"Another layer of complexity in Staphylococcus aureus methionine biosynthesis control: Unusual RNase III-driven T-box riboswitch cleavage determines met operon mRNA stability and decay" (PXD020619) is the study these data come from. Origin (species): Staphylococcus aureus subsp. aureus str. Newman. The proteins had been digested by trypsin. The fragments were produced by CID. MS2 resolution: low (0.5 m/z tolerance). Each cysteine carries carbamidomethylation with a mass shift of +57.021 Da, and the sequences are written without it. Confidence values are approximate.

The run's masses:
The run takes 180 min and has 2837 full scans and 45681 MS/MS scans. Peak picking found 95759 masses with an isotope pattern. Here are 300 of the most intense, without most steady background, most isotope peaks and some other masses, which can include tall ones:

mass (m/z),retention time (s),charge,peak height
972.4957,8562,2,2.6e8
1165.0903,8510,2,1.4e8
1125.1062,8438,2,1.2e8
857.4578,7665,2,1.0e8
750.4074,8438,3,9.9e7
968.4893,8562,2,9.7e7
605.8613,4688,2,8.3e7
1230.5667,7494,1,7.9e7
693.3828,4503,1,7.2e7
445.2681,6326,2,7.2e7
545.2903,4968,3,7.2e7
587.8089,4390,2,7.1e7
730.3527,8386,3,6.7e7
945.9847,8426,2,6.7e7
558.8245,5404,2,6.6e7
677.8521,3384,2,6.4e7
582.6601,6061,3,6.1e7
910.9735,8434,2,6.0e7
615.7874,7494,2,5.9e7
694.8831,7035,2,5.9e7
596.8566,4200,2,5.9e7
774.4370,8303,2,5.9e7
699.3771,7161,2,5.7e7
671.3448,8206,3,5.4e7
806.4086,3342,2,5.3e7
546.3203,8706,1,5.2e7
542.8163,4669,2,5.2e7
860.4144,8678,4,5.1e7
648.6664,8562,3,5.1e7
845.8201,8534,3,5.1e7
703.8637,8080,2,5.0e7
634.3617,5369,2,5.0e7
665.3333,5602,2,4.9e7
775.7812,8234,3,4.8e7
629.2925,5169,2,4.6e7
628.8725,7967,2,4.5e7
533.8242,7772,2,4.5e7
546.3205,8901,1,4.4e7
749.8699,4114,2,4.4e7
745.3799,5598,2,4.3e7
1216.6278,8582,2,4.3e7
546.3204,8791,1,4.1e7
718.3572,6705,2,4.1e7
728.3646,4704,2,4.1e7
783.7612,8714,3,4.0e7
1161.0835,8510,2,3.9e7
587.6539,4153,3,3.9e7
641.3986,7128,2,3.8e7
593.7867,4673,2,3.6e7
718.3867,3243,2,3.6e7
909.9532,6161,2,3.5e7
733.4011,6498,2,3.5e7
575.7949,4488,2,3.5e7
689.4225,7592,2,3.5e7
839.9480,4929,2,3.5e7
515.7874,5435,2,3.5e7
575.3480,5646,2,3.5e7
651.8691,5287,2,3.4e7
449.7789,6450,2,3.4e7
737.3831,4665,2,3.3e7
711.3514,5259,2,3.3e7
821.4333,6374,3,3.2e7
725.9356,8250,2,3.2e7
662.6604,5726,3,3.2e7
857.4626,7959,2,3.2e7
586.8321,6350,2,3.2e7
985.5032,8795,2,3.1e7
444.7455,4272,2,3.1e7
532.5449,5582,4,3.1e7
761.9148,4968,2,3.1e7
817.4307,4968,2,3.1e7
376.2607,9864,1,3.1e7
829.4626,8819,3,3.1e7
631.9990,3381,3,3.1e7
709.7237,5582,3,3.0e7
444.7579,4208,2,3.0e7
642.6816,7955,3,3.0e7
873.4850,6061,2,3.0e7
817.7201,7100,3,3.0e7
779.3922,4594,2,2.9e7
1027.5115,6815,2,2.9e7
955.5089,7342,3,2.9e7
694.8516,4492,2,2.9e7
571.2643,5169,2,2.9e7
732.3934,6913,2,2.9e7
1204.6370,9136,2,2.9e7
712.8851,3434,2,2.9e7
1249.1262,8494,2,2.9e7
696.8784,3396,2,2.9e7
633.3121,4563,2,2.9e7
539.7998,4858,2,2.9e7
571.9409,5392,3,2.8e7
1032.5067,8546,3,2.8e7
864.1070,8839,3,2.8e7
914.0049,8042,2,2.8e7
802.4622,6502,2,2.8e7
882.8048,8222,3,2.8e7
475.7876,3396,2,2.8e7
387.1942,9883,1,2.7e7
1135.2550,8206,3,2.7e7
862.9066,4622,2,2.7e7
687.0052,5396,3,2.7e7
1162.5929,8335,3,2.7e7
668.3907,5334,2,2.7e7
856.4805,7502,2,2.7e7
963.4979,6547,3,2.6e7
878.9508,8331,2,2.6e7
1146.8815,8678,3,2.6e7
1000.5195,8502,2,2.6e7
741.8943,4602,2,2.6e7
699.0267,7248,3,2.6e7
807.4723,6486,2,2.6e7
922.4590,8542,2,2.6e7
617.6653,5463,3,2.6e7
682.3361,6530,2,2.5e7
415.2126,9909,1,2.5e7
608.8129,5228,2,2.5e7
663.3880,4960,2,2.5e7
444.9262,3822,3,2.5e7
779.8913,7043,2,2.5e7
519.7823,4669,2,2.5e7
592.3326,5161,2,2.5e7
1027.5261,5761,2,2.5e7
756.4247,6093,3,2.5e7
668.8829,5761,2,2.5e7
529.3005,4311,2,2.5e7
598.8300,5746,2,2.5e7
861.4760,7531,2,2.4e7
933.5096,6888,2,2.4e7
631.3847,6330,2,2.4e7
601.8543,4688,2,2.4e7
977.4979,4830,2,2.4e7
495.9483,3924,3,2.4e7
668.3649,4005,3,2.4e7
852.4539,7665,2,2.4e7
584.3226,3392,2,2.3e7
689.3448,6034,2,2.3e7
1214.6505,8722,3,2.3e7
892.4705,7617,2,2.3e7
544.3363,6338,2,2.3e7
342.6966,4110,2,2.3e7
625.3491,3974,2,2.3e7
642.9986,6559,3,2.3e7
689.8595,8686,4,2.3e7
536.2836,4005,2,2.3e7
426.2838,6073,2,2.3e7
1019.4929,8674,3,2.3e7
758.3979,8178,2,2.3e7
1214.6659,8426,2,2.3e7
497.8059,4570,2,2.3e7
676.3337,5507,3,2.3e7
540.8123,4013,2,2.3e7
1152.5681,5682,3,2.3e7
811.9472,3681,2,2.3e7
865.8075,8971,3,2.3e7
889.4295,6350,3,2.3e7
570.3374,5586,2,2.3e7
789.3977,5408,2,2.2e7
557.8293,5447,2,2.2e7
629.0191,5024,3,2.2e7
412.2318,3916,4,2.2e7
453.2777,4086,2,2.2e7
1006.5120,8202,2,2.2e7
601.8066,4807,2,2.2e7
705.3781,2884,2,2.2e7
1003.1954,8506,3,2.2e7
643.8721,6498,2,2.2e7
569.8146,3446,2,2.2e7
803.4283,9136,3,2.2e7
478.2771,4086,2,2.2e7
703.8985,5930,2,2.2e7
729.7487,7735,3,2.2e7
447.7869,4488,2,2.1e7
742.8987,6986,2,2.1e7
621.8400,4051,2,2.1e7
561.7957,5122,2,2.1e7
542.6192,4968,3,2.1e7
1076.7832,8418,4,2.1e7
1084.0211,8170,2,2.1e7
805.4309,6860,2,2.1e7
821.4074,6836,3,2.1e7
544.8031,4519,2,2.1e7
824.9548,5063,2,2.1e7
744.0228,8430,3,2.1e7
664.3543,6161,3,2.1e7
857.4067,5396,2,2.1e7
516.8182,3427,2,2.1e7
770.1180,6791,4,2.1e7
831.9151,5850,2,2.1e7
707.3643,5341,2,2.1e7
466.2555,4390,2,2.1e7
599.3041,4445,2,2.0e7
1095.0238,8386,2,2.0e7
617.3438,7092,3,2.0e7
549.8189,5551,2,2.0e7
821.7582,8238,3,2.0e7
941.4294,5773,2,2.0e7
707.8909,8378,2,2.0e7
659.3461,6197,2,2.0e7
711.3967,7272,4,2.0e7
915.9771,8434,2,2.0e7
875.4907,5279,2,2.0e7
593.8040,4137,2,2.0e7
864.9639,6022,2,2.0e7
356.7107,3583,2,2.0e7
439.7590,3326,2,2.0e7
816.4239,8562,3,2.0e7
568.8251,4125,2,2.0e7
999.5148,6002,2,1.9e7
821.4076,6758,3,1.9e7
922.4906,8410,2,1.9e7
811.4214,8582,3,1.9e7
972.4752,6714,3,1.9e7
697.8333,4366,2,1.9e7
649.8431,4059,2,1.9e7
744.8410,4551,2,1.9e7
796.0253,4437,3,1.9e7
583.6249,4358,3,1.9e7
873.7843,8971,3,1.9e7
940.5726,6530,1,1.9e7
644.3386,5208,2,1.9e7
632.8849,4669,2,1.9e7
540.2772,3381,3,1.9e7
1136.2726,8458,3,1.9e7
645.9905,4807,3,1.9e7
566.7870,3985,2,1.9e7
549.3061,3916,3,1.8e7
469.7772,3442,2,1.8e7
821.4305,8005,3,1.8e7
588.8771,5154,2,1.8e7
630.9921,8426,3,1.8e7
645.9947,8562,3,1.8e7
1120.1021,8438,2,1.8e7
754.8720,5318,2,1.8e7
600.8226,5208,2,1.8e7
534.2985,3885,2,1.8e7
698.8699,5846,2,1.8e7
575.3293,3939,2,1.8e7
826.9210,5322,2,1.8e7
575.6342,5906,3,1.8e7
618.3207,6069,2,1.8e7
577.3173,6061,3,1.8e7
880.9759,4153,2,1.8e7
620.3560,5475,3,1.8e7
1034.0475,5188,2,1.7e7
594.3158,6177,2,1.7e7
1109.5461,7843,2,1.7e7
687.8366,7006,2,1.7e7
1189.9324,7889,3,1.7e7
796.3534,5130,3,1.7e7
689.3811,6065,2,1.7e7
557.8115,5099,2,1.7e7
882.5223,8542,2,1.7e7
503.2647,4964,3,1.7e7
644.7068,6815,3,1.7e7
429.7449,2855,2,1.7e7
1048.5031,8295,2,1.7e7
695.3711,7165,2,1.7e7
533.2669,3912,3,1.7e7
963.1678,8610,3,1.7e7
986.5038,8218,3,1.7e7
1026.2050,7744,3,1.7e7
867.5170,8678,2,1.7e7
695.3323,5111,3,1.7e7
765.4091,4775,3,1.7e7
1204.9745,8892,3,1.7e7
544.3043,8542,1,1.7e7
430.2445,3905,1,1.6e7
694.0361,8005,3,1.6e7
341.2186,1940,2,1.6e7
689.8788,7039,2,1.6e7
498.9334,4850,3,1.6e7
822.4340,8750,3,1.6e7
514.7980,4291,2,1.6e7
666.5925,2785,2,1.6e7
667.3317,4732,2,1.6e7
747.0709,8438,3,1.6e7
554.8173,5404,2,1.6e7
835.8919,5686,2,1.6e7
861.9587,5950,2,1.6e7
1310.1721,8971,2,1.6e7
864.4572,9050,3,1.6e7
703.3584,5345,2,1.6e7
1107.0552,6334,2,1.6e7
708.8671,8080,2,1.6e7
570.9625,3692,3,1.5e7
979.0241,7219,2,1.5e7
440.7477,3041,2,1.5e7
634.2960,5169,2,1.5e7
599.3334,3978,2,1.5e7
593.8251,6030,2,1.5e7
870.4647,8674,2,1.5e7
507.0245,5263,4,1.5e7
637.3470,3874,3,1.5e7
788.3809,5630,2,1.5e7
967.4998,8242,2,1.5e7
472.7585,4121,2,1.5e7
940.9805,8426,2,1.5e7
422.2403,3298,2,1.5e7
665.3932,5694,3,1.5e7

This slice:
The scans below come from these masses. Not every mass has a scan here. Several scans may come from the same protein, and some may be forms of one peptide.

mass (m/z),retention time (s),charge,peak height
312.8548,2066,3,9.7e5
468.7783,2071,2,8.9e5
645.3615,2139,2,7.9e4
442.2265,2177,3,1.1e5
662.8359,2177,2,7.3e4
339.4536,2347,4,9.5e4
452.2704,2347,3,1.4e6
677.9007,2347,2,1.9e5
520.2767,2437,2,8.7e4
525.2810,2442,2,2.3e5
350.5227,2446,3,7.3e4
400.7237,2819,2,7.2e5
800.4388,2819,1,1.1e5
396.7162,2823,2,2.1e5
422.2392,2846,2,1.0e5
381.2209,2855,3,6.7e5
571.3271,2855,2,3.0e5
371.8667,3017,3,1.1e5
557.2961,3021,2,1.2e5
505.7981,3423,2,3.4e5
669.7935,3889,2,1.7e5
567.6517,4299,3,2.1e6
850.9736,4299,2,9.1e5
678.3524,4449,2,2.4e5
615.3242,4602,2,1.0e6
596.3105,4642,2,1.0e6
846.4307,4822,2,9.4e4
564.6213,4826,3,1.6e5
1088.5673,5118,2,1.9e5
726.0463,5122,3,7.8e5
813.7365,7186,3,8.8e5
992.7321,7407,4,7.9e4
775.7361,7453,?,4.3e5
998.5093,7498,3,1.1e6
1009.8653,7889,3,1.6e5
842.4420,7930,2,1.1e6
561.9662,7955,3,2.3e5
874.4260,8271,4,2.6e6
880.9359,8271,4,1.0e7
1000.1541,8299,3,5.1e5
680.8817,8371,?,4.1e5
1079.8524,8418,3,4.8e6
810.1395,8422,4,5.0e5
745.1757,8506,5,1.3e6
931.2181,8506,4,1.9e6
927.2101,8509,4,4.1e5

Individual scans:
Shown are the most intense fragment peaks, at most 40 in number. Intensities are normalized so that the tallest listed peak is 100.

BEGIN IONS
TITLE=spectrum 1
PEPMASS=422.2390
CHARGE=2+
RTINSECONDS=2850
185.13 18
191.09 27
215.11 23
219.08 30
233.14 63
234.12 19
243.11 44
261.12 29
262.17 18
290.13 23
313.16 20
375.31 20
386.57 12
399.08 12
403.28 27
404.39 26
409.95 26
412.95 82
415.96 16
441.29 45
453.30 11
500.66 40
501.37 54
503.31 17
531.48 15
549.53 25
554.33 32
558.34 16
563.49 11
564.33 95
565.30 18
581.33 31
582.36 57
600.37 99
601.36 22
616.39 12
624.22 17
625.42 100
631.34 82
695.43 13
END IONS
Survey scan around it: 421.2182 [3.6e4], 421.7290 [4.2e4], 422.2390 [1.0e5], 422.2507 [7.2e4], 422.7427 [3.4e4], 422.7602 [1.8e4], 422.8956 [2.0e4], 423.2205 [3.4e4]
Peak identities: y1 (185.13); a2 (191.09); b2 (219.08); b3 (290.13); y3 (313.16); b4 (403.28); prec-18^2 (412.95); y4 (441.29); a5 (503.31); y5 (554.33); y6 (625.42)
Matches:
* AFAIQAGR(+10.01) (prob. 99%)
Protein: Ribonuclease Y (rny, A6QGI5)

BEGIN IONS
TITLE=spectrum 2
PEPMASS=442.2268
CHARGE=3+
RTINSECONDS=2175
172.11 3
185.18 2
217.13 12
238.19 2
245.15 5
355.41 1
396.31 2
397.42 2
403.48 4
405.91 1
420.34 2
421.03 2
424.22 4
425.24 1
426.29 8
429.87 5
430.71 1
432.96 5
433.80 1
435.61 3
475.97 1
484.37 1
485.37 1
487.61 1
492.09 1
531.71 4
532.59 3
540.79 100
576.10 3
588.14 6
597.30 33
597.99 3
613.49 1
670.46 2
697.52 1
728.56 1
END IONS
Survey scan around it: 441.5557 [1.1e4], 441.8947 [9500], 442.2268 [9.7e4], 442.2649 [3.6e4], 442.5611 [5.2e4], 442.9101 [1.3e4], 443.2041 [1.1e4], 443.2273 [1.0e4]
Peak identities: a2 (217.13); b2 (245.15); y7^2 (432.96); y9^2 (540.79); b5 or y10^2 (597.30)
Matches:
* MISEK(+8.01)DESIEK(+8.01) (prob. 99%)
Protein: Uncharacterized protein (NWMN_2283, A0A0H3KA78)

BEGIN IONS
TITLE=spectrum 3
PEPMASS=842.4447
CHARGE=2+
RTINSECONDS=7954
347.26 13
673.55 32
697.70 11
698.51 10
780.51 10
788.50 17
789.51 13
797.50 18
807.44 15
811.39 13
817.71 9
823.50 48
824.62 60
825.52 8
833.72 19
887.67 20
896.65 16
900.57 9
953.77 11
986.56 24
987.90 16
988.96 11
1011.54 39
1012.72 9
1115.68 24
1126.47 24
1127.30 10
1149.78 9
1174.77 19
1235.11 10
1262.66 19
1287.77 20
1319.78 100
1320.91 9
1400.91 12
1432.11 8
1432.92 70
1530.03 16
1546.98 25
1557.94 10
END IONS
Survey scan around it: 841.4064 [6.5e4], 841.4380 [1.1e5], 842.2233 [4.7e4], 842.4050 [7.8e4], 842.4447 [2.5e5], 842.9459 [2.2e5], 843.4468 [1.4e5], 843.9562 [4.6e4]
Peak identities: b3-18 (347.26); y5 (673.55); b7-17 (780.51); y6 (788.50); b7 (797.50); prec-18^2 (833.72); y7 (887.67); b8 (896.65); y8 (986.56); b9 (1011.54); b9+i (1012.72); y9 (1115.68); b10 (1174.77); y10 (1262.66); b11 (1287.77); y11 (1319.78); y11+i (1320.91); b12 (1400.91); y12 (1432.92); b13 (1530.03); y13 (1546.98)
Matches:
* HNIGFEVVDYILEK(+8.01) (prob. 99%)
Protein: Peptidyl-tRNA hydrolase (pth, A6QEF5)

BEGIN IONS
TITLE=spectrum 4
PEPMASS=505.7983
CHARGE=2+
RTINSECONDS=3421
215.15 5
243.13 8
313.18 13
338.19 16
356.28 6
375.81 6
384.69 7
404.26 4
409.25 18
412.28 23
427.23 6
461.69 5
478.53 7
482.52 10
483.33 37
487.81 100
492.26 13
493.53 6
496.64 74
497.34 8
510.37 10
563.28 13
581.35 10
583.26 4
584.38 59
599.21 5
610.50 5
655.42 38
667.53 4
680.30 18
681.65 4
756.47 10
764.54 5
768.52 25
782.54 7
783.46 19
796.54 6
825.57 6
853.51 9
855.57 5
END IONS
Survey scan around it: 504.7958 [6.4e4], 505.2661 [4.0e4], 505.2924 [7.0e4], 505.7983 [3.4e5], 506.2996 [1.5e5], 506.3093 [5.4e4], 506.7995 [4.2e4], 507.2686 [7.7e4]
Peak identities: a2 (215.15); b2 (243.13); y2 (313.18); b3-18 (338.19); b3 (356.28); y7^2 (384.69); b4-18 (409.25); y3 (412.28); b4 (427.23); y4 (483.33); prec-18^2 (496.64); b5-18 (510.37); b6-18 (581.35); y5 (584.38); y6 (655.42); y7 (768.52)
Matches:
* ELLATAVQR(+10.01) (prob. 99%)
Protein: Ribonuclease Y (rny, A6QGI5)

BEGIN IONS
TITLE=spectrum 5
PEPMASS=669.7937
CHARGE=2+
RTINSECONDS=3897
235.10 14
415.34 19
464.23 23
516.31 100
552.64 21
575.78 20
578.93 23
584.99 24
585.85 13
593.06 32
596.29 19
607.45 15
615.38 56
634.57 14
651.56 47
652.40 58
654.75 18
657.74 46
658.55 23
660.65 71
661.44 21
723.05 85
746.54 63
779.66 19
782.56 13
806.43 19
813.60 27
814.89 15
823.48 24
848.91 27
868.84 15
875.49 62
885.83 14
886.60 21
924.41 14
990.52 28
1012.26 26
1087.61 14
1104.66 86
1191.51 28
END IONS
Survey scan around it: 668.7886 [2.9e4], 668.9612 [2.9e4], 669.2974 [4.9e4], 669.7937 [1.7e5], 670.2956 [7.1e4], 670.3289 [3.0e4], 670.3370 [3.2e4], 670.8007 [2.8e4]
Peak identities: b2 (235.10); y3 (415.34); b4 (464.23); y4 (516.31); y10^2 (596.29); y5 (615.38); prec-18^2 (660.65); y6 (746.54); b7-17 (806.43); b7 (823.48); y7 (875.49); b8 (924.41); y8 (990.52); y9-17 (1087.61); y9 (1104.66); y10 (1191.51)
Matches:
* FSNDEMVTMEK(+8.01) (prob. 99%)
Protein: Peptidyl-tRNA hydrolase (pth, A6QEF5)

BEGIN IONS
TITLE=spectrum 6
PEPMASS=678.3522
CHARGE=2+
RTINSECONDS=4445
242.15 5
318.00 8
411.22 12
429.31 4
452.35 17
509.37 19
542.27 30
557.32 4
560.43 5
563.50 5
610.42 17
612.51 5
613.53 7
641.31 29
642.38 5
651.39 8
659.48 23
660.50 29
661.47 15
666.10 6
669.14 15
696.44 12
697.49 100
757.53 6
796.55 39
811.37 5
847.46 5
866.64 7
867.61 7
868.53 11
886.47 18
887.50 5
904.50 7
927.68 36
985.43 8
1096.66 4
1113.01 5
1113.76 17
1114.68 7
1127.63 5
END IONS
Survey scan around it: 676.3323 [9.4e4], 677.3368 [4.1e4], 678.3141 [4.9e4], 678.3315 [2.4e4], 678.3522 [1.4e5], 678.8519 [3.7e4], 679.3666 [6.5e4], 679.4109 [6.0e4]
Peak identities: y2 (242.15); b4-18 (411.22); b4 (429.31); y4 (452.35); y5 (509.37); b5-18 (542.27); y11^2 (557.32); b5 (560.43); y6 (610.42); b6-18 (641.31); b6 (659.48); y7 (697.49); y8 (796.55); b8 (847.46); b9-18 (886.47); b9 (904.50); y9 (927.68); y11 (1113.76)
Matches:
* ELGEMVSTGPISK(+8.01) (prob. 99%)
Protein: Probable cell division protein WhiA (whiA, A6QF75)

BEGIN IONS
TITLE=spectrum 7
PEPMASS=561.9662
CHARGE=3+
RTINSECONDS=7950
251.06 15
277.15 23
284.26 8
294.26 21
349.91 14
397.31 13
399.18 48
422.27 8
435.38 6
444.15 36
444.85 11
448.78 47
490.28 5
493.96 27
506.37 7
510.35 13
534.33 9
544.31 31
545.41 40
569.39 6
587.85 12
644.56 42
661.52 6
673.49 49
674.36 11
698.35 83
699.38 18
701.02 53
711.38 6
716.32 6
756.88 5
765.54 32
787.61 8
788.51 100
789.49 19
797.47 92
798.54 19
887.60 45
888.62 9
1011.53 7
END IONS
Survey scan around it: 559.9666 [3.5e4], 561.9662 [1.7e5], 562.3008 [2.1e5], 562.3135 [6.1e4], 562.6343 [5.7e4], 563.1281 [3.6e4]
The same neutral mass as scan 3, in a different charge state and at about the same time. Shared peaks include scan 3's b7, b9, y5, y6 and y7.
Peak identities: y2 (284.26); b6^2 (349.91); y3 (397.31); b7^2 (399.18); b4 (422.27); y7-18^2 (435.38); y7^2 (444.15); b8^2 (448.78); y8^2 (493.96); b9^2 (506.37); y4 (510.35); b5 (569.39); b10^2 (587.85); b11^2 (644.56); y5 (673.49); y5+i (674.36); b6 (698.35); b6+i (699.38); b12^2 (701.02); b13^2 (765.54); y6 (788.51); y6+i (789.49); b7 (797.47); b7+i (798.54); y7 (887.60); y7+i (888.62); b9 (1011.53)
Matches:
* HNIGFEVVDYILEK(+8.01) (prob. 99%)
Protein: Peptidyl-tRNA hydrolase (pth, A6QEF5)

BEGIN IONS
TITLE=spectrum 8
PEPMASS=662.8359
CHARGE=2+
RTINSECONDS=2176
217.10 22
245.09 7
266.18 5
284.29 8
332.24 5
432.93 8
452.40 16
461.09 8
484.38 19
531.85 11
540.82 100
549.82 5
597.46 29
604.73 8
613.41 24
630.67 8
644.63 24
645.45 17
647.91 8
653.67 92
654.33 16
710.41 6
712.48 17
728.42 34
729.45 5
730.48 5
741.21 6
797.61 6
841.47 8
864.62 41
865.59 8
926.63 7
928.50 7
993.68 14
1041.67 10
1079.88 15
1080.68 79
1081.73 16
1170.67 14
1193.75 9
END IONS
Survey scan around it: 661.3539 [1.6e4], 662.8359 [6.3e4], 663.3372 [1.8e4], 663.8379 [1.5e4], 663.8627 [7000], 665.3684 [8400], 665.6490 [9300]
Peak identities: y2-18 (266.18); y2 (284.29); b3 (332.24); y7^2 (432.93); y4 (484.38); y9-18^2 (531.85); y9^2 (540.82); b5 (597.46); y5 (613.41); prec-18^2 (653.67); y6-18 (710.41); b6 (712.48); y6 (728.42); y6+i (729.45); b7 (841.47); y7 (864.62); y7+i (865.59); b8 (928.50); y8 (993.68); b9 (1041.67); y9 (1080.68); y9+i (1081.73); b10 (1170.67); y10 (1193.75)
Matches:
* MISEK(+8.01)DESIEK(+8.01) (prob. 99%)
Protein: Uncharacterized protein (NWMN_2283, A0A0H3KA78)

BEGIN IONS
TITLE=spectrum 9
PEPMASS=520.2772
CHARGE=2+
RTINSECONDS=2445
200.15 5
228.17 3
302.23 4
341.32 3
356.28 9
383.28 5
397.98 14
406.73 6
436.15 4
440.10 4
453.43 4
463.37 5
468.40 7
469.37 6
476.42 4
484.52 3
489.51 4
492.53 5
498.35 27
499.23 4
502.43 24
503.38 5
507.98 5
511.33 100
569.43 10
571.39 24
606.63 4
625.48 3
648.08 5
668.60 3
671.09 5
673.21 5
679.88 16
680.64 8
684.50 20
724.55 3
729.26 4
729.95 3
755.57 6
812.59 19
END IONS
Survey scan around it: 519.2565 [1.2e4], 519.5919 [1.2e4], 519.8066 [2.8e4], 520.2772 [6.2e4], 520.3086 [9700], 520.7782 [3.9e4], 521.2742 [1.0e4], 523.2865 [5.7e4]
Peak identities: a2 (200.15); b2 (228.17); b3 (356.28); y3 (383.28); y8^2 (463.37); b4 (469.37); a5 (498.35); prec-18^2 (511.33); y5 (571.39); y6 (684.50); y7 (812.59)
Matches:
* NIQIGMAHR (prob. 99%)
Protein: 2-oxoglutarate dehydrogenase E1 component (odhA, A6QGW6)

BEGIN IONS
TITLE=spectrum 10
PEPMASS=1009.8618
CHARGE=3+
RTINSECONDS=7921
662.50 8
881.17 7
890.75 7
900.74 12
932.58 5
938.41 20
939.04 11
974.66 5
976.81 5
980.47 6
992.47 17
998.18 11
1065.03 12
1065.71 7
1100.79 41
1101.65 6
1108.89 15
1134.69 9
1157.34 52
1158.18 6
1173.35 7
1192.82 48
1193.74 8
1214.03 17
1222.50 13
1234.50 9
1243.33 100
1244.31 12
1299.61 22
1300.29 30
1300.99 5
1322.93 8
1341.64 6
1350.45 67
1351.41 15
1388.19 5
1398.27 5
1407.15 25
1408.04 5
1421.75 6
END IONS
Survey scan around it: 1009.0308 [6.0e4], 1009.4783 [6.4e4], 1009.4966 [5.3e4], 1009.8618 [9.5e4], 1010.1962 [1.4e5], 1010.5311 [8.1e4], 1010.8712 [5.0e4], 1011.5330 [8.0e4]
Peak identities: y5 (662.50); b17-18^2 (881.17); y15^2 or y24^3 (900.74); y25^3 or b18-18^2 (938.41); y18^2 (1065.03); y19^2 (1100.79); y9 (1134.69); y20^2 (1157.34); y21^2 (1192.82); y22^2 (1243.33); y23^2 (1299.61); y24^2 (1350.45); y25^2 (1407.15); y12 (1421.75)
Matches:
* TNLTLTAIAEAEK(+8.01)IEATDEDIDK(+8.01)ELEK(+8.01) (prob. 99%)
Protein: Trigger factor (tig, P66934)

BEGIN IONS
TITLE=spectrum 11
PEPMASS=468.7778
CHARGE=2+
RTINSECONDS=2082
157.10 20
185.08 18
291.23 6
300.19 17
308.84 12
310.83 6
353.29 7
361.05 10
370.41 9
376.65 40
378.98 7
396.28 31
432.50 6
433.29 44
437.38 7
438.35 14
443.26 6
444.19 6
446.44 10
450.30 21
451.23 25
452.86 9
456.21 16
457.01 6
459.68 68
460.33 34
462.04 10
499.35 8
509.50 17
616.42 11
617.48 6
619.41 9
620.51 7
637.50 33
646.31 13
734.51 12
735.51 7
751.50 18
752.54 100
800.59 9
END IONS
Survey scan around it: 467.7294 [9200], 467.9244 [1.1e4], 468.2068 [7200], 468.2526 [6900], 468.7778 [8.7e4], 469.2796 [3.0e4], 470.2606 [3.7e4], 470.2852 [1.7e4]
Peak identities: a2 (157.10); b2 (185.08); y2 (291.23); b3 (300.19); y6^2 (376.65); y7^2 (433.29); y3 (438.35); prec-18^2 (459.68); b5 (499.35); y4 (509.50); y5 (637.50); b6 (646.31); y6-18 (734.51); y6 (752.54)
Matches:
* ALDQAFK(+8.01)K(+8.01) (prob. 99%)
Protein: Trigger factor (tig, P66934)

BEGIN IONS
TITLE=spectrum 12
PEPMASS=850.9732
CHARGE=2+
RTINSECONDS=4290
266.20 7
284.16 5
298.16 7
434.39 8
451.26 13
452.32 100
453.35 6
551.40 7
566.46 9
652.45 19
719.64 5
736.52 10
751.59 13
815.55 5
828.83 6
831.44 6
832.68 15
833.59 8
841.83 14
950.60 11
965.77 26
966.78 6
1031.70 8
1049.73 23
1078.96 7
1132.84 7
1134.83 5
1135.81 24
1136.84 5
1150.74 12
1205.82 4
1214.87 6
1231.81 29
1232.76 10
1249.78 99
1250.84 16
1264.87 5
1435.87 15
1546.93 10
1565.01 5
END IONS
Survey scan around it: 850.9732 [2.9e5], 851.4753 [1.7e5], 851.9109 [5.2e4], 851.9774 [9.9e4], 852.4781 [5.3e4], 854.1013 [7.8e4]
Peak identities: y2 (284.16); y4-18 (434.39); y4 (452.32); y4+i (453.35); y5 (551.40); b5 (566.46); y6 (652.45); b7-17 (719.64); b7 (736.52); y7 (751.59); b8-18 (831.44); b8-17 (832.68); b8-17+i (833.59); b9 (950.60); y9 (965.77); y9+i (966.78); b10-18 (1031.70); b10 (1049.73); y10 (1078.96); b11-18 (1132.84); y11 (1135.81); y11+i (1136.84); b11 (1150.74); b12-18 (1231.81); b12 (1249.78); b12+i (1250.84); y12 (1264.87); y14 (1435.87); b15 (1546.93); y15 (1565.01)
Matches:
* K(+8.01)EGNEGLLTVTVPAEK(+8.01) (prob. 99%)
Protein: Trigger factor (tig, P66934)

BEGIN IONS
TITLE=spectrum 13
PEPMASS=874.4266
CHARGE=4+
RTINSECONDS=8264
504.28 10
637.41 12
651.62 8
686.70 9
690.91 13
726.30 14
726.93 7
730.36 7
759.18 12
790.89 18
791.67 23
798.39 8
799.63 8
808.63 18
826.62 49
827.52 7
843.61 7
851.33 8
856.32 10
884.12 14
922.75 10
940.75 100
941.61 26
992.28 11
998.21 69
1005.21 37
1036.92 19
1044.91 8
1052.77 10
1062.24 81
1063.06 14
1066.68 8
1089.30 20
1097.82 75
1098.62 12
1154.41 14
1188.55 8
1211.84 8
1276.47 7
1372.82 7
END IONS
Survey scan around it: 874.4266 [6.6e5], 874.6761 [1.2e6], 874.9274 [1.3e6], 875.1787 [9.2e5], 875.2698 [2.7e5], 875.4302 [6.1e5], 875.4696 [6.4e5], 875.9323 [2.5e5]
Peak identities: b4 (504.28); b11^2 (651.62); y11^2 (690.91); y12^2 or y19-18^3 (726.30); b6 (730.36); y13^2 (790.89); b14^2 (808.63); y14^2 (826.62); b7 (843.61); y22^3 (851.33); y15^2 (884.12); b16^2 or y24^3 (922.75); y16^2 (940.75); y26^3 (998.21); y17^2 (1005.21); y18^2 (1062.24); y8 (1066.68); y19^2 (1097.82); y20^2 (1154.41); b10 (1188.55); y22^2 (1276.47); b12 (1372.82)
Matches:
* FKEVPELTDEIANELDAEANTVDEYKENLR (prob. 99%)
Protein: Trigger factor (tig, P66934)

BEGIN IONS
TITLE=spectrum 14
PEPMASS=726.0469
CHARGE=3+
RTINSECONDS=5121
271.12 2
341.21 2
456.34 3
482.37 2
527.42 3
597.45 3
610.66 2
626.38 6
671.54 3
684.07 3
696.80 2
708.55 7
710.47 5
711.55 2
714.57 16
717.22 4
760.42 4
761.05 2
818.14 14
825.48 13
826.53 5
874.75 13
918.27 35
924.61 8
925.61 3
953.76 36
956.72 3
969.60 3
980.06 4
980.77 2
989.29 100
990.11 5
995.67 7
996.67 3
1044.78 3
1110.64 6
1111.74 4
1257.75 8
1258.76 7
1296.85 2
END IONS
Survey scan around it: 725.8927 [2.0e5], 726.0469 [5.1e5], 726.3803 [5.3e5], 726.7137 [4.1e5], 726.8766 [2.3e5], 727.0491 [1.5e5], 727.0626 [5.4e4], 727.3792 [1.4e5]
Peak identities: b3 (271.12); y12^2 (717.22); y13^2 (760.42); y14^2 (818.14); y15^2 (874.75); y16^2 (918.27); y17^2 (953.76); y18-18^2 (980.06); y18^2 (989.29)
Matches:
* AQAASLDSEQMR(+10.01)PLVVMSPK(+8.01) (prob. 90%)
Protein: 2-oxoglutarate dehydrogenase E1 component (odhA, A6QGW6)

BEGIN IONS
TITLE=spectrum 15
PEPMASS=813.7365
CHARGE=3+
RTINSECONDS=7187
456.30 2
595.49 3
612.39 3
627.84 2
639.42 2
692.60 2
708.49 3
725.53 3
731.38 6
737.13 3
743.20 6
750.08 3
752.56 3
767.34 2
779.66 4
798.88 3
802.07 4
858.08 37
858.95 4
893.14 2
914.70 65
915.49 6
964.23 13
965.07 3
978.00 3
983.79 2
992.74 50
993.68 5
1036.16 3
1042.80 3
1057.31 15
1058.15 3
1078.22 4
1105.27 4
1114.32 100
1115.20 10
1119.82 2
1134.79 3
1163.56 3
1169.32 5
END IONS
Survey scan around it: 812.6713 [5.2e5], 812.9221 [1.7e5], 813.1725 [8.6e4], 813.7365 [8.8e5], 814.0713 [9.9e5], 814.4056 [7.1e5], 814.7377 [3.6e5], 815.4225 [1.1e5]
Peak identities: b4 (456.30); b6 (612.39); y10^2 (627.84); y5 (639.42); y11^2 (692.60); b7-17 (708.49); b7 (725.53); y12^2 (750.08); y6 (752.56); y14^2 (858.08); y15^2 (914.70); y16^2 (964.23); y17^2 (992.74); y18^2 (1057.31); y19^2 (1114.32); y20^2 (1163.56)
Matches:
* LVNEGVISEDEMHSFIEQVQK(+8.01) (prob. 99%)
Protein: 2-oxoglutarate dehydrogenase E1 component (odhA, A6QGW6)

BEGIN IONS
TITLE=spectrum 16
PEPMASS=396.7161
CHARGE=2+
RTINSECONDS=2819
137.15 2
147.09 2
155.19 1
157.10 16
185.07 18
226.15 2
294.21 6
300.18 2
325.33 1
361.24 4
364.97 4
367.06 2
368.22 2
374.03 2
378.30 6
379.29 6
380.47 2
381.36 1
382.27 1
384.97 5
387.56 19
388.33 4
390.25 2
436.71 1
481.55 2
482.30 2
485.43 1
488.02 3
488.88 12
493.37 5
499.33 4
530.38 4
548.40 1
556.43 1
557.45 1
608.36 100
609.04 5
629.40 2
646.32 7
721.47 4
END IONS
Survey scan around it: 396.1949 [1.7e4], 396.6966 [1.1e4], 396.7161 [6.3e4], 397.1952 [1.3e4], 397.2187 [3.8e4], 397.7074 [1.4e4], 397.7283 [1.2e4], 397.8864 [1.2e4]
Relative to scan 11, this peptide measures about 144.12 Da lighter. Shared peaks include scan 11's b2, b3, b5 and b6. Shifted by that mass, divided by the ion's charge: that scan's y2 to 147.09 (y1 here), y3 to 294.21 (y2 here), y5 to 493.37 (y4 here), y6 to 608.36 (y5 here), y7^2 to 361.24 (y6^2 here).
Peak identities: y1 (147.09); a2 (157.10); b2 (185.07); y2 (294.21); b3 (300.18); y6^2 (361.24); prec-18^2 (387.56); y4 (493.37); b5 (499.33); y5 (608.36); b6 (646.32); y6 (721.47)
Matches:
* ALDQAFK (prob. 99%)
Protein: Trigger factor (tig, P66934)

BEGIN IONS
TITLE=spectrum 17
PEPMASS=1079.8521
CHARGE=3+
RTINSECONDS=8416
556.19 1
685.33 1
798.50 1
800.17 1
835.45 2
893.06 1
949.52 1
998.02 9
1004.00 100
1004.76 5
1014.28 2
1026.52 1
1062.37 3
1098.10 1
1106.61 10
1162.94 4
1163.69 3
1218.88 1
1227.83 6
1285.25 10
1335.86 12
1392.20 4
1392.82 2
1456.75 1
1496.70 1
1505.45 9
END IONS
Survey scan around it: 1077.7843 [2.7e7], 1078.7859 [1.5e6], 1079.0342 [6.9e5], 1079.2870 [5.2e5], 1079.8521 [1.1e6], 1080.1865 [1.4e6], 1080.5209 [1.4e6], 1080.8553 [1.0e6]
Peak identities: y26-18^3 (998.02); y26^3 (1004.00); y17^2 (1014.28); b9 (1026.52); y19^2 (1106.61); y20^2 (1162.94); y21^2 (1227.83); y22^2 (1285.25); y23^2 (1335.86); y24^2 (1392.20); y26^2 (1505.45)
Matches:
* EVPELTDEIANELDAEANTVDEYK(+8.01)ENLR(+10.01) (prob. 90%)
Protein: Trigger factor (tig, P66934)

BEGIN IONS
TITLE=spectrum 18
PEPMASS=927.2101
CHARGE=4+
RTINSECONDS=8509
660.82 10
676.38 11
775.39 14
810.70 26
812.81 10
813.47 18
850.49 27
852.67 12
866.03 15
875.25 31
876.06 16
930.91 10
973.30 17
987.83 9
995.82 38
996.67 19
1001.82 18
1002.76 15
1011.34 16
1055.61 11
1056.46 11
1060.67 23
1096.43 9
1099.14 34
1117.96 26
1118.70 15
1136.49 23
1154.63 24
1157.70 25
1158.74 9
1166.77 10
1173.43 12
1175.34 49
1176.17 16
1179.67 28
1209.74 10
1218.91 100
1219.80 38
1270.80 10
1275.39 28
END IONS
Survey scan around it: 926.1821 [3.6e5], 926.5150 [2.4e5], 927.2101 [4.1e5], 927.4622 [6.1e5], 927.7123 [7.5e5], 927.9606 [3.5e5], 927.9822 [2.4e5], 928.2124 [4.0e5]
Peak identities: y6 (676.38); y15^2 (810.70); y16^2 (875.25); y18^2 (995.82); y10 (1096.43); y20^2 (1117.96); y30^3 or b20^2 (1136.49); b10 (1157.70); b10+i (1158.74); y21^2 (1175.34); y22^2 (1218.91); b11 (1270.80); y23^2 (1275.39)
Matches:
* GLEIEKQETELSDDELQEAIDHSLGHLAEMVVK (prob. 99%)
Protein: Trigger factor (tig, P66934)

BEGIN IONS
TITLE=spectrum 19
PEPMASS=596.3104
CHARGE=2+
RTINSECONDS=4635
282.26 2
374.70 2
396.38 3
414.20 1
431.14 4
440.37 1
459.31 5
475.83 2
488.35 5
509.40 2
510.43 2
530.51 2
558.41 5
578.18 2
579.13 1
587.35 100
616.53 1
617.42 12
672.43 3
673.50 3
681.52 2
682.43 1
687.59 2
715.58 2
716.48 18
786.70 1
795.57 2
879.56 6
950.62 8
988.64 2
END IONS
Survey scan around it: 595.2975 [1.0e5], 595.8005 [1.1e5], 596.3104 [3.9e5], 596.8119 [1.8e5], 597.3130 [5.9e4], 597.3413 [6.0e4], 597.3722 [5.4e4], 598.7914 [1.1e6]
Peak identities: b4-17 (459.31); y8^2 (475.83); y4 (488.35); b5-17 (558.41); prec-18^2 (587.35); y5 (617.42); y6 (716.48); y7 (879.56); y8 (950.62)
Matches:
* QLAYVEGFEK(+8.01) (prob. 99%)
Protein: 2-oxoglutarate dehydrogenase E1 component (odhA, A6QGW6)

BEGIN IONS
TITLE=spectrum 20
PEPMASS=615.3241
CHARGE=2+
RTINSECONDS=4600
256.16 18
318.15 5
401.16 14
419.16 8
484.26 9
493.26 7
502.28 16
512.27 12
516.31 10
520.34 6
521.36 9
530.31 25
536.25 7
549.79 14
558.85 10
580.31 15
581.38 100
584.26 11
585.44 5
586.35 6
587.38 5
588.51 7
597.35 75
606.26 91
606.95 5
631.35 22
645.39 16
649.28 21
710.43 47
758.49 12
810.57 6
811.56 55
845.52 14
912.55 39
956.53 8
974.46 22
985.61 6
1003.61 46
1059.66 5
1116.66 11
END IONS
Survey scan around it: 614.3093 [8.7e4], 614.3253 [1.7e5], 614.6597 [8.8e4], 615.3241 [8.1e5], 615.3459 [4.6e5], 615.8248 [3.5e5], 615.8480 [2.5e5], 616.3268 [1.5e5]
Peak identities: y2 (256.16); b3 (318.15); b4-18 (401.16); b4 (419.16); y4 (484.26); b5-18 (502.28); b5 (520.34); y9-18^2 (521.36); y9^2 (530.31); y10-18^2 (549.79); y10^2 (558.85); y5 (581.38); prec-18^2 (606.26); b6-18 (631.35); b6 (649.28); y6 (710.43); y7 (811.56); y8 (912.55); b9-18 (956.53); b9 (974.46); y9 (1059.66); y10 (1116.66)
Matches:
* IGFTTEPIDAR(+10.01) (prob. 99%)
Protein: 2-oxoglutarate dehydrogenase E1 component (odhA, A6QGW6)

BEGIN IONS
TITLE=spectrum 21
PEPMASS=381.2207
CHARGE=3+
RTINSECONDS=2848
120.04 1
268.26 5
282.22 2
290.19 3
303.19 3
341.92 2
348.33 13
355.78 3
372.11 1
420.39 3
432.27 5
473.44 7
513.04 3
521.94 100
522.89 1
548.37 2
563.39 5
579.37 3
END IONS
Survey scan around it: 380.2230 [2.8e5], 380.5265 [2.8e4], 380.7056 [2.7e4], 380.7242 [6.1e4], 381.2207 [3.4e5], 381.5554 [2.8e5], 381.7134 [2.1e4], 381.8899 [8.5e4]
Peak identities: Imm-F (120.04); y4^2 (290.19); y2 (303.19); y8^3 (348.33); b6^2 (355.78); b7^2 (420.39); y7^2 (473.44); y8^2 (521.94); b5 (563.39); y4 (579.37)
Matches:
* VPRPIFEQR (prob. 99%)
Protein: Trigger factor (tig, P66934)

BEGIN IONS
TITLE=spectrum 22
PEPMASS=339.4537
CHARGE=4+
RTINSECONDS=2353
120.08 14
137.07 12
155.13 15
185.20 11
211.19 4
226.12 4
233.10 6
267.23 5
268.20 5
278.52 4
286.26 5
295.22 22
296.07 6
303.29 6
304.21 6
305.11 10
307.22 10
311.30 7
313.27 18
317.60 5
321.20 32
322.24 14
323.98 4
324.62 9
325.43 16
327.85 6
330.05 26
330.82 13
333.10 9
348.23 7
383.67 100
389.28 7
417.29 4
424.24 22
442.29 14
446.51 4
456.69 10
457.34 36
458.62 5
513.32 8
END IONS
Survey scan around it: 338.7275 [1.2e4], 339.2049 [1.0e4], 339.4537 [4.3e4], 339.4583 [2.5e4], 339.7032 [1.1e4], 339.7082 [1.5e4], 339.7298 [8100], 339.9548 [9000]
Peak identities: Imm-F (120.08); y1 (185.20); y2-18 or y4^2 (295.22); y2 (313.27); b7^2 (383.67); y3-18 (424.24); y3 (442.29); b8^2 (457.34)
Matches:
* GK(+8.01)VPR(+10.01)PIFEQR(+10.01) (prob. 98%)
Protein: Trigger factor (tig, P66934)

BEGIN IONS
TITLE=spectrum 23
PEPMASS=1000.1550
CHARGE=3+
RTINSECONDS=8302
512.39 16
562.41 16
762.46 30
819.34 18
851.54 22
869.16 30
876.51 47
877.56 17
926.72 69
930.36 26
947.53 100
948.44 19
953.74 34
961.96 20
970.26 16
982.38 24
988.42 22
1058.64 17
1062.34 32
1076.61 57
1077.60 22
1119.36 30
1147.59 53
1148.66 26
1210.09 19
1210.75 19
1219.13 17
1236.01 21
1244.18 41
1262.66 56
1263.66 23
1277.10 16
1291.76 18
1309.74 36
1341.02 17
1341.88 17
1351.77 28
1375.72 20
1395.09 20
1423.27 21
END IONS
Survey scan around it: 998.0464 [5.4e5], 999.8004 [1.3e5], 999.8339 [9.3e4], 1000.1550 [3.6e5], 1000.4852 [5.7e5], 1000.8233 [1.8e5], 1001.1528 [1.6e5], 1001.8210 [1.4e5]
Peak identities: b4 (512.39); y4 (562.41); y6 (762.46); b7 (851.54); b15^2 (869.16); y7 (876.51); y7+i (877.56); b16^2 (926.72); y8 (947.53); y8+i (948.44); b17^2 (961.96); y9-18 (1058.64); b19^2 (1062.34); y9 (1076.61); y9+i (1077.60); b20^2 (1119.36); y10 (1147.59); y10+i (1148.66); b22-18^2 (1210.09); b22^2 (1219.13); y22^2 (1244.18); y11 (1262.66); y11+i (1263.66); b23^2 (1277.10); b11-18 (1291.76); b11 (1309.74); b24^2 (1341.02); y12 (1375.72)
Matches:
* FK(+8.01)EVPELTDEIANELDAEANTVDEYK(+8.01) (prob. 99%)
Protein: Trigger factor (tig, P66934)

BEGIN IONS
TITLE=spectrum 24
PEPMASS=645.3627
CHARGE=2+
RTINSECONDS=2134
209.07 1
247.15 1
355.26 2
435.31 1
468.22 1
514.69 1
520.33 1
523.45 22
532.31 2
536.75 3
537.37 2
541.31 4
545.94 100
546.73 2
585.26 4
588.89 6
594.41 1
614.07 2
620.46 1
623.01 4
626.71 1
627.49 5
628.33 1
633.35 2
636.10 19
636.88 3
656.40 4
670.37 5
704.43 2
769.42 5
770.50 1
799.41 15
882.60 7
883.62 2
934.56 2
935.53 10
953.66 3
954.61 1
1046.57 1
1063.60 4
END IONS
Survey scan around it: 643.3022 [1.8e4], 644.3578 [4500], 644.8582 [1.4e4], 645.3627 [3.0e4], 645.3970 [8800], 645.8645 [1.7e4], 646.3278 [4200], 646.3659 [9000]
Peak identities: y8-18^2 or y4-18 (523.45); y8^2 (532.31); y4 (541.31); y9^2 (588.89); prec-18^2 (636.10); y5 (670.37); y6 (799.41); y7 (935.53); y8 (1063.60)
Matches:
* LLQK(+8.01)EENLER(+10.01) (prob. 99%)
Protein: Ribonuclease Y (rny, A6QGI5)

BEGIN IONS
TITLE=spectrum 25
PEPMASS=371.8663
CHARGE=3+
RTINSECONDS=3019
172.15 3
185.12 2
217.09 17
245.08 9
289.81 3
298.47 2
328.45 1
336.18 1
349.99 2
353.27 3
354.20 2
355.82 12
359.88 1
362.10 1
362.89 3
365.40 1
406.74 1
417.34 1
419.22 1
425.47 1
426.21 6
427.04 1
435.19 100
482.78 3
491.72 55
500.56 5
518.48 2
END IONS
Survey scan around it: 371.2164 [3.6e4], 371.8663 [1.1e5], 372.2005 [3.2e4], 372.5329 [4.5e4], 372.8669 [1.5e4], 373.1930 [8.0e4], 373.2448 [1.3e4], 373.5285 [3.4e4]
Peak identities: a2 (217.09); b2 (245.08); y7-18^2 (426.21); y7^2 (435.19); y8-18^2 (482.78); y8^2 (491.72)
Matches:
* MLGTDQFK(+8.01)R(+10.01) (prob. 99%)
Protein: Peptidyl-tRNA hydrolase (pth, A6QEF5)

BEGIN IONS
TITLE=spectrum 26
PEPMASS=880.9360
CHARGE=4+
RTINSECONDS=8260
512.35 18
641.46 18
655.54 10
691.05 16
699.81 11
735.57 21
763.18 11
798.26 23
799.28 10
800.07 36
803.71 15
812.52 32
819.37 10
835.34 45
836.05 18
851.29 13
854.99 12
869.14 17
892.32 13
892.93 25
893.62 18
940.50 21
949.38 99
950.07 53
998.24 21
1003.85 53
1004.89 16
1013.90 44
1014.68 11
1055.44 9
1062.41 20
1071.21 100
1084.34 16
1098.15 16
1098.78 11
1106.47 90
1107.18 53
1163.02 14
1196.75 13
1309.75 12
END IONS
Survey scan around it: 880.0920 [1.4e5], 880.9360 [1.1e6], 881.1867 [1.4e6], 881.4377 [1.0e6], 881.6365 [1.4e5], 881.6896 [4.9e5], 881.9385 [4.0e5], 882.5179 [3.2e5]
Compared with scan 17, the neutral mass is about 283.18 Da heavier. The peaks in common include that scan's y17^2, y19^2, y20^2 and y26^3. Shifted by that mass: that scan's b9 to 1309.75 (b11 here).
Peak identities: b4 (512.35); b11^2 (655.54); b12^2 (691.05); y11^2 (699.81); y12^2 (735.57); y13^2 (800.07); b14^2 (812.52); y14^2 (835.34); b7 or y22-18^3 (851.29); b15^2 (869.14); y15^2 (892.93); y16-18^2 (940.50); y16^2 (949.38); y26^3 (1003.85); y17^2 (1013.90); y18^2 (1071.21); y8 (1084.34); y19^2 (1106.47); y20^2 (1163.02); b10 (1196.75); b11 (1309.75)
Matches:
* FK(+8.01)EVPELTDEIANELDAEANTVDEYK(+8.01)ENLR(+10.01) (prob. 90%)
Protein: Trigger factor (tig, P66934)

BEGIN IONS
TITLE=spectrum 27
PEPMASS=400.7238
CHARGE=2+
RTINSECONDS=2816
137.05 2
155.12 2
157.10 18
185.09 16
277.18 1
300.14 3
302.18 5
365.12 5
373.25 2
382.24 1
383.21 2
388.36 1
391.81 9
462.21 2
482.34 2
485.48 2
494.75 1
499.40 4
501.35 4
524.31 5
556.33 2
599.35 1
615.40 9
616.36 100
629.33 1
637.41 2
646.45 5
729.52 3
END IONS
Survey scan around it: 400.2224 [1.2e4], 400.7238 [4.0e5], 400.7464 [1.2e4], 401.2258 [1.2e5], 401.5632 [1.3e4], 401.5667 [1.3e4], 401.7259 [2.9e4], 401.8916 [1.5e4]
Against scan 16, this peptide measures about 8.02 Da heavier. The peaks in common include that scan's b2, b3, b5 and b6. Moved by the same mass: scan 16's y1 to 155.12, y2 to 302.18, y4 to 501.35, y5 to 616.36, y6 to 729.52.
Peak identities: y1 (155.12); a2 (157.10); b2 (185.09); b3 (300.14); y2 (302.18); y3 (373.25); prec-18^2 (391.81); b5-17 (482.34); b5 (499.40); y4 (501.35); y5 (616.36); b6-17 (629.33); b6 (646.45); y6 (729.52)
Matches:
* ALDQAFK(+8.01) (prob. 99%)
Protein: Trigger factor (tig, P66934)

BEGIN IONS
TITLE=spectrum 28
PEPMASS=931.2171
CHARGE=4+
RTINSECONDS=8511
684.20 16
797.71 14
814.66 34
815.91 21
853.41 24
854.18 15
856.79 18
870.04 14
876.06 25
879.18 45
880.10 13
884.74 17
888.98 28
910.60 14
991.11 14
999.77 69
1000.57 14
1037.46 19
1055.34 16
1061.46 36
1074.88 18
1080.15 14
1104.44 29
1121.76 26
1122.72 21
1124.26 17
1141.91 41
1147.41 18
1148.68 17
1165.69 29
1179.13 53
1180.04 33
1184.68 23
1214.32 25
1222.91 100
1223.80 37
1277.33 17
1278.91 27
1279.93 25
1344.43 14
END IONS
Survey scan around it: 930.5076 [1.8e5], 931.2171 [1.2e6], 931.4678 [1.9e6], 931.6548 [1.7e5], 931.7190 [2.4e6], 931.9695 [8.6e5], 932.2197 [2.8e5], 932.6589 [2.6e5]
Peak identities: y7 (797.71); y15^2 (814.66); y23^3 (853.41); y16^2 (879.18); b16-18^2 (910.60); y18^2 (999.77); b28^3 (1037.46); y20^2 (1121.76); b30^3 (1124.26); y30^3 (1141.91); b10-17 (1148.68); b10 (1165.69); y21^2 (1179.13); y22^2 (1222.91)
Matches:
* GLEIEK(+8.01)QETELSDDELQEAIDHSLGHLAEMVVK(+8.01) (prob. 99%)
Protein: Trigger factor (tig, P66934)

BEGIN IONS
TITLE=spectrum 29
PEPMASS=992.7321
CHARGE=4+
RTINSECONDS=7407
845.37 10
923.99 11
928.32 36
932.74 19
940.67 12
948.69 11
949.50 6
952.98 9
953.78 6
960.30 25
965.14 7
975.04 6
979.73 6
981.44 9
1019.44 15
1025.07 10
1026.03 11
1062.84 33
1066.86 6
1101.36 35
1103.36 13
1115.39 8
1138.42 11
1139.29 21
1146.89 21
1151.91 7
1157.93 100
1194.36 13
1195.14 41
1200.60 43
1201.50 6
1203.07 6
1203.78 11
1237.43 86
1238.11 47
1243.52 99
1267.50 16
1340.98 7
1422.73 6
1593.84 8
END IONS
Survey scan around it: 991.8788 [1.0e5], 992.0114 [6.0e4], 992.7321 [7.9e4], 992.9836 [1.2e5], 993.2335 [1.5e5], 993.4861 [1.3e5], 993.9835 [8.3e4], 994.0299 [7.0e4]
Peak identities: y21^3 (845.37); y23^3 (948.69); y15^2 (952.98); b17^2 (975.04); y25^3 (1025.07); y26^3 (1062.84); y18^2 (1103.36); y9 (1138.42); y19^2 or b29-18^3 (1146.89); y29^3 (1157.93); y30^3 (1200.60); y10 (1267.50); y22^2 (1340.98)
Matches:
* IQQQGLDLQTYFQISGQDETQLR(+10.01)EQMK(+8.01)DDAEQR(+10.01) (prob. 90%)
Protein: Trigger factor (tig, P66934)

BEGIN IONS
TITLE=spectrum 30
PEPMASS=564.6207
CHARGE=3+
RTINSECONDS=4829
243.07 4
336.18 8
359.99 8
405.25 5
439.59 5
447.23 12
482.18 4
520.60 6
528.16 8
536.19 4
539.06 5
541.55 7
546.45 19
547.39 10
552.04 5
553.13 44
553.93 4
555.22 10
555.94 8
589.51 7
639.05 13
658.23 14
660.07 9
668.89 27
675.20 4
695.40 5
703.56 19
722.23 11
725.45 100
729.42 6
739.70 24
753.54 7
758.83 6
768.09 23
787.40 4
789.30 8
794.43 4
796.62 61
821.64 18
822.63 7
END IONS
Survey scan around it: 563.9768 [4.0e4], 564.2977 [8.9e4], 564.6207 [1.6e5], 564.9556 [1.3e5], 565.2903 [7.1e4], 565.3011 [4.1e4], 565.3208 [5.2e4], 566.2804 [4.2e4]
Peak identities: b2 (243.07); y3 (405.25); y8^2 (482.18); y11-18^2 (660.07); y11^2 (668.89); y6 (722.23); y12^2 (725.45); b6 (729.42); y13^2 (789.30)
Matches:
* NQIEDELQYPGHIK(+8.01) (prob. 99%)
Protein: Ribonuclease Y (rny, A6QGI5)

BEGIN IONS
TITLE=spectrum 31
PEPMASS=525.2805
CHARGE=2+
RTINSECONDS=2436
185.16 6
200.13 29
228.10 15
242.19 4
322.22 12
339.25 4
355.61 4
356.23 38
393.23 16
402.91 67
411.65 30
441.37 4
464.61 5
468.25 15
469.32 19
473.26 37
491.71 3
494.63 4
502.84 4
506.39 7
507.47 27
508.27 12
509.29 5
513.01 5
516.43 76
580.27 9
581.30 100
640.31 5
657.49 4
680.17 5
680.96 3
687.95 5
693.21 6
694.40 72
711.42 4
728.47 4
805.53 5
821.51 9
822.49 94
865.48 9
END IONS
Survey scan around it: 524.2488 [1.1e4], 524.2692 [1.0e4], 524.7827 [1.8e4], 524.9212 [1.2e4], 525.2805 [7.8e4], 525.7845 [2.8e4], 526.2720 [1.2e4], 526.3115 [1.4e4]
Against scan 9, the neutral mass is about 10.01 Da heavier. Recurring here: scan 9's b2, b3 and b4. Shifted by that mass, divided by the ion's charge: that scan's y3 to 393.23, y5 to 581.30, y6 to 694.40, y7 to 822.49, y8^2 to 468.25.
Peak identities: y1 (185.16); a2 (200.13); b2 (228.10); y2 (322.22); b3-17 (339.25); b3 (356.23); y3 (393.23); y7^2 (411.65); a4 (441.37); y8^2 (468.25); b4 (469.32); prec-18^2 (516.43); y5 (581.30); b6-17 (640.31); b6 (657.49); y6 (694.40); b7-17 (711.42); b7 (728.47); y7-17 (805.53); y7 (822.49); b8 (865.48)
Matches:
* NIQIGMAHR(+10.01) (prob. 99%)
Protein: 2-oxoglutarate dehydrogenase E1 component (odhA, A6QGW6)

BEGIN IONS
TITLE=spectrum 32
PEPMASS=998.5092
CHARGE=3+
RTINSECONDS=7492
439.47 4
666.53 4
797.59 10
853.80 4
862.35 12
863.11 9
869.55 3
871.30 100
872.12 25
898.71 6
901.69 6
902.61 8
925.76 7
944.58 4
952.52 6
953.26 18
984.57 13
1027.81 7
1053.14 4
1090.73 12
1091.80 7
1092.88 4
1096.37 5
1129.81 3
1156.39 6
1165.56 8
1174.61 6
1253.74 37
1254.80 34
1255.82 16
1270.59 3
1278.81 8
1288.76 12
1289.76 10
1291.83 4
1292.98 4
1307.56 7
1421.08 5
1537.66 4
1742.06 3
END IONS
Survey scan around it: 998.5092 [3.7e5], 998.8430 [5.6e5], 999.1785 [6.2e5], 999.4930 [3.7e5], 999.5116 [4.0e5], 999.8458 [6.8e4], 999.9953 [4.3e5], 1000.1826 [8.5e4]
Peak identities: y4 (439.47); y6 (666.53); y7 (797.59); b17^2 (853.80); y16-18^2 (862.35); y16^2 (871.30); y8 (898.71); b18-18^2 (901.69); y17^2 (952.52); y9 (1027.81); b11 (1090.73); b11+i (1091.80); y10 (1174.61); b12 (1253.74); b12+i (1254.80); y11 (1288.76); y11+i (1289.76)
Matches:
* AMPIIIHGDAAYPGQGINFETMNLGNLK(+8.01) (prob. 90%)
Protein: 2-oxoglutarate dehydrogenase E1 component (odhA, A6QGW6)

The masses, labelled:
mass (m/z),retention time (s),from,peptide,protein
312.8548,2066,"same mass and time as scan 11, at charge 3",ALDQAFK(+8.01)K(+8.01),tig
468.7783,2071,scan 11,ALDQAFK(+8.01)K(+8.01),tig
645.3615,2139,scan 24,LLQK(+8.01)EENLER(+10.01),rny
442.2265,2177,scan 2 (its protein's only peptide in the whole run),MISEK(+8.01)DESIEK(+8.01),Uncharacterized protein (A0A0H3KA78) (rests on one peptide)
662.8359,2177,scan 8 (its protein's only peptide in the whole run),MISEK(+8.01)DESIEK(+8.01),Uncharacterized protein (A0A0H3KA78) (rests on one peptide)
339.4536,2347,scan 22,GK(+8.01)VPR(+10.01)PIFEQR(+10.01),tig
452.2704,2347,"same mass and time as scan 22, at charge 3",GK(+8.01)VPR(+10.01)PIFEQR(+10.01),tig
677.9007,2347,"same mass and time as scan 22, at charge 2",GK(+8.01)VPR(+10.01)PIFEQR(+10.01),tig
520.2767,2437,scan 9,NIQIGMAHR,odhA
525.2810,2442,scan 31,NIQIGMAHR(+10.01),odhA
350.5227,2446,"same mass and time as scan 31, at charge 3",NIQIGMAHR(+10.01),odhA
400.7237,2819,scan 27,ALDQAFK(+8.01),tig
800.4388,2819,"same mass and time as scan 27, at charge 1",ALDQAFK(+8.01),tig
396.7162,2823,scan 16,ALDQAFK,tig
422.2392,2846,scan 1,AFAIQAGR(+10.01),rny
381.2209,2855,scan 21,VPRPIFEQR,tig
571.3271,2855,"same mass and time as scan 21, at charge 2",VPRPIFEQR,tig
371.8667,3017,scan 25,MLGTDQFK(+8.01)R(+10.01),pth
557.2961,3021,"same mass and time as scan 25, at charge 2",MLGTDQFK(+8.01)R(+10.01),pth
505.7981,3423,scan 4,ELLATAVQR(+10.01),rny
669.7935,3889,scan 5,FSNDEMVTMEK(+8.01),pth
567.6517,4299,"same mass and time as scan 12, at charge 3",K(+8.01)EGNEGLLTVTVPAEK(+8.01),tig
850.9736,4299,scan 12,K(+8.01)EGNEGLLTVTVPAEK(+8.01),tig
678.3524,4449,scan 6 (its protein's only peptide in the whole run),ELGEMVSTGPISK(+8.01),whiA (rests on one peptide)
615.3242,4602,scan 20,IGFTTEPIDAR(+10.01),odhA
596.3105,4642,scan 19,QLAYVEGFEK(+8.01),odhA
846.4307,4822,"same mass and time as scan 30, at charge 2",NQIEDELQYPGHIK(+8.01),rny
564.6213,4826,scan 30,NQIEDELQYPGHIK(+8.01),rny
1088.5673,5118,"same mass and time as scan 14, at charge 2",AQAASLDSEQMR(+10.01)PLVVMSPK(+8.01),odhA
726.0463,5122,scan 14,AQAASLDSEQMR(+10.01)PLVVMSPK(+8.01),odhA
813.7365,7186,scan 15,LVNEGVISEDEMHSFIEQVQK(+8.01),odhA
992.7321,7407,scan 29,IQQQGLDLQTYFQISGQDETQLR(+10.01)EQMK(+8.01)DDAEQR(+10.01),tig
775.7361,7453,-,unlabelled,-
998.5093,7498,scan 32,AMPIIIHGDAAYPGQGINFETMNLGNLK(+8.01),odhA
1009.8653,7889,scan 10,TNLTLTAIAEAEK(+8.01)IEATDEDIDK(+8.01)ELEK(+8.01),tig
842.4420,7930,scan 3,HNIGFEVVDYILEK(+8.01),pth
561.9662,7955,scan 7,HNIGFEVVDYILEK(+8.01),pth
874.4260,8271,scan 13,FKEVPELTDEIANELDAEANTVDEYKENLR,tig
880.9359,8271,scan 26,FK(+8.01)EVPELTDEIANELDAEANTVDEYK(+8.01)ENLR(+10.01),tig
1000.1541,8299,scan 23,FK(+8.01)EVPELTDEIANELDAEANTVDEYK(+8.01),tig
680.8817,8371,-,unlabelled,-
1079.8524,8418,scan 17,EVPELTDEIANELDAEANTVDEYK(+8.01)ENLR(+10.01),tig
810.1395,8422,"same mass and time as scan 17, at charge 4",EVPELTDEIANELDAEANTVDEYK(+8.01)ENLR(+10.01),tig
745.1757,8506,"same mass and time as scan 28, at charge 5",GLEIEK(+8.01)QETELSDDELQEAIDHSLGHLAEMVVK(+8.01),tig
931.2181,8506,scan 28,GLEIEK(+8.01)QETELSDDELQEAIDHSLGHLAEMVVK(+8.01),tig
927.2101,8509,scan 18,GLEIEKQETELSDDELQEAIDHSLGHLAEMVVK,tig

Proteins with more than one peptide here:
- Scans 1, 4, 24 and 30: 4 peptides of Ribonuclease Y (rny, A6QGI5). These scans cover residues 90-99, 191-199, 460-467 and 492-505 of its 519 residues.
- Scans 3, 5, 7 and 25: 3 peptides of Peptidyl-tRNA hydrolase (pth, A6QEF5). These scans cover residues 19-32, 120-128 and 150-160 of its 190 residues.
- Scans 9, 14, 15, 19, 20, 31 and 32: 6 peptides of 2-oxoglutarate dehydrogenase E1 component (odhA, A6QGW6). These scans cover residues 188-197, 235-243, 348-375, 391-401, 489-509 and 761-780 of its 932 residues.
- Scans 10, 11, 12, 13, 16, 17, 18, 21, 22, 23, 26, 27, 28 and 29: 11 peptides of Trigger factor (tig, P66934). These scans cover residues 8-23, 27-34, 47-57, 123-155, 244-273, 324-356 and 359-385 of its 433 residues.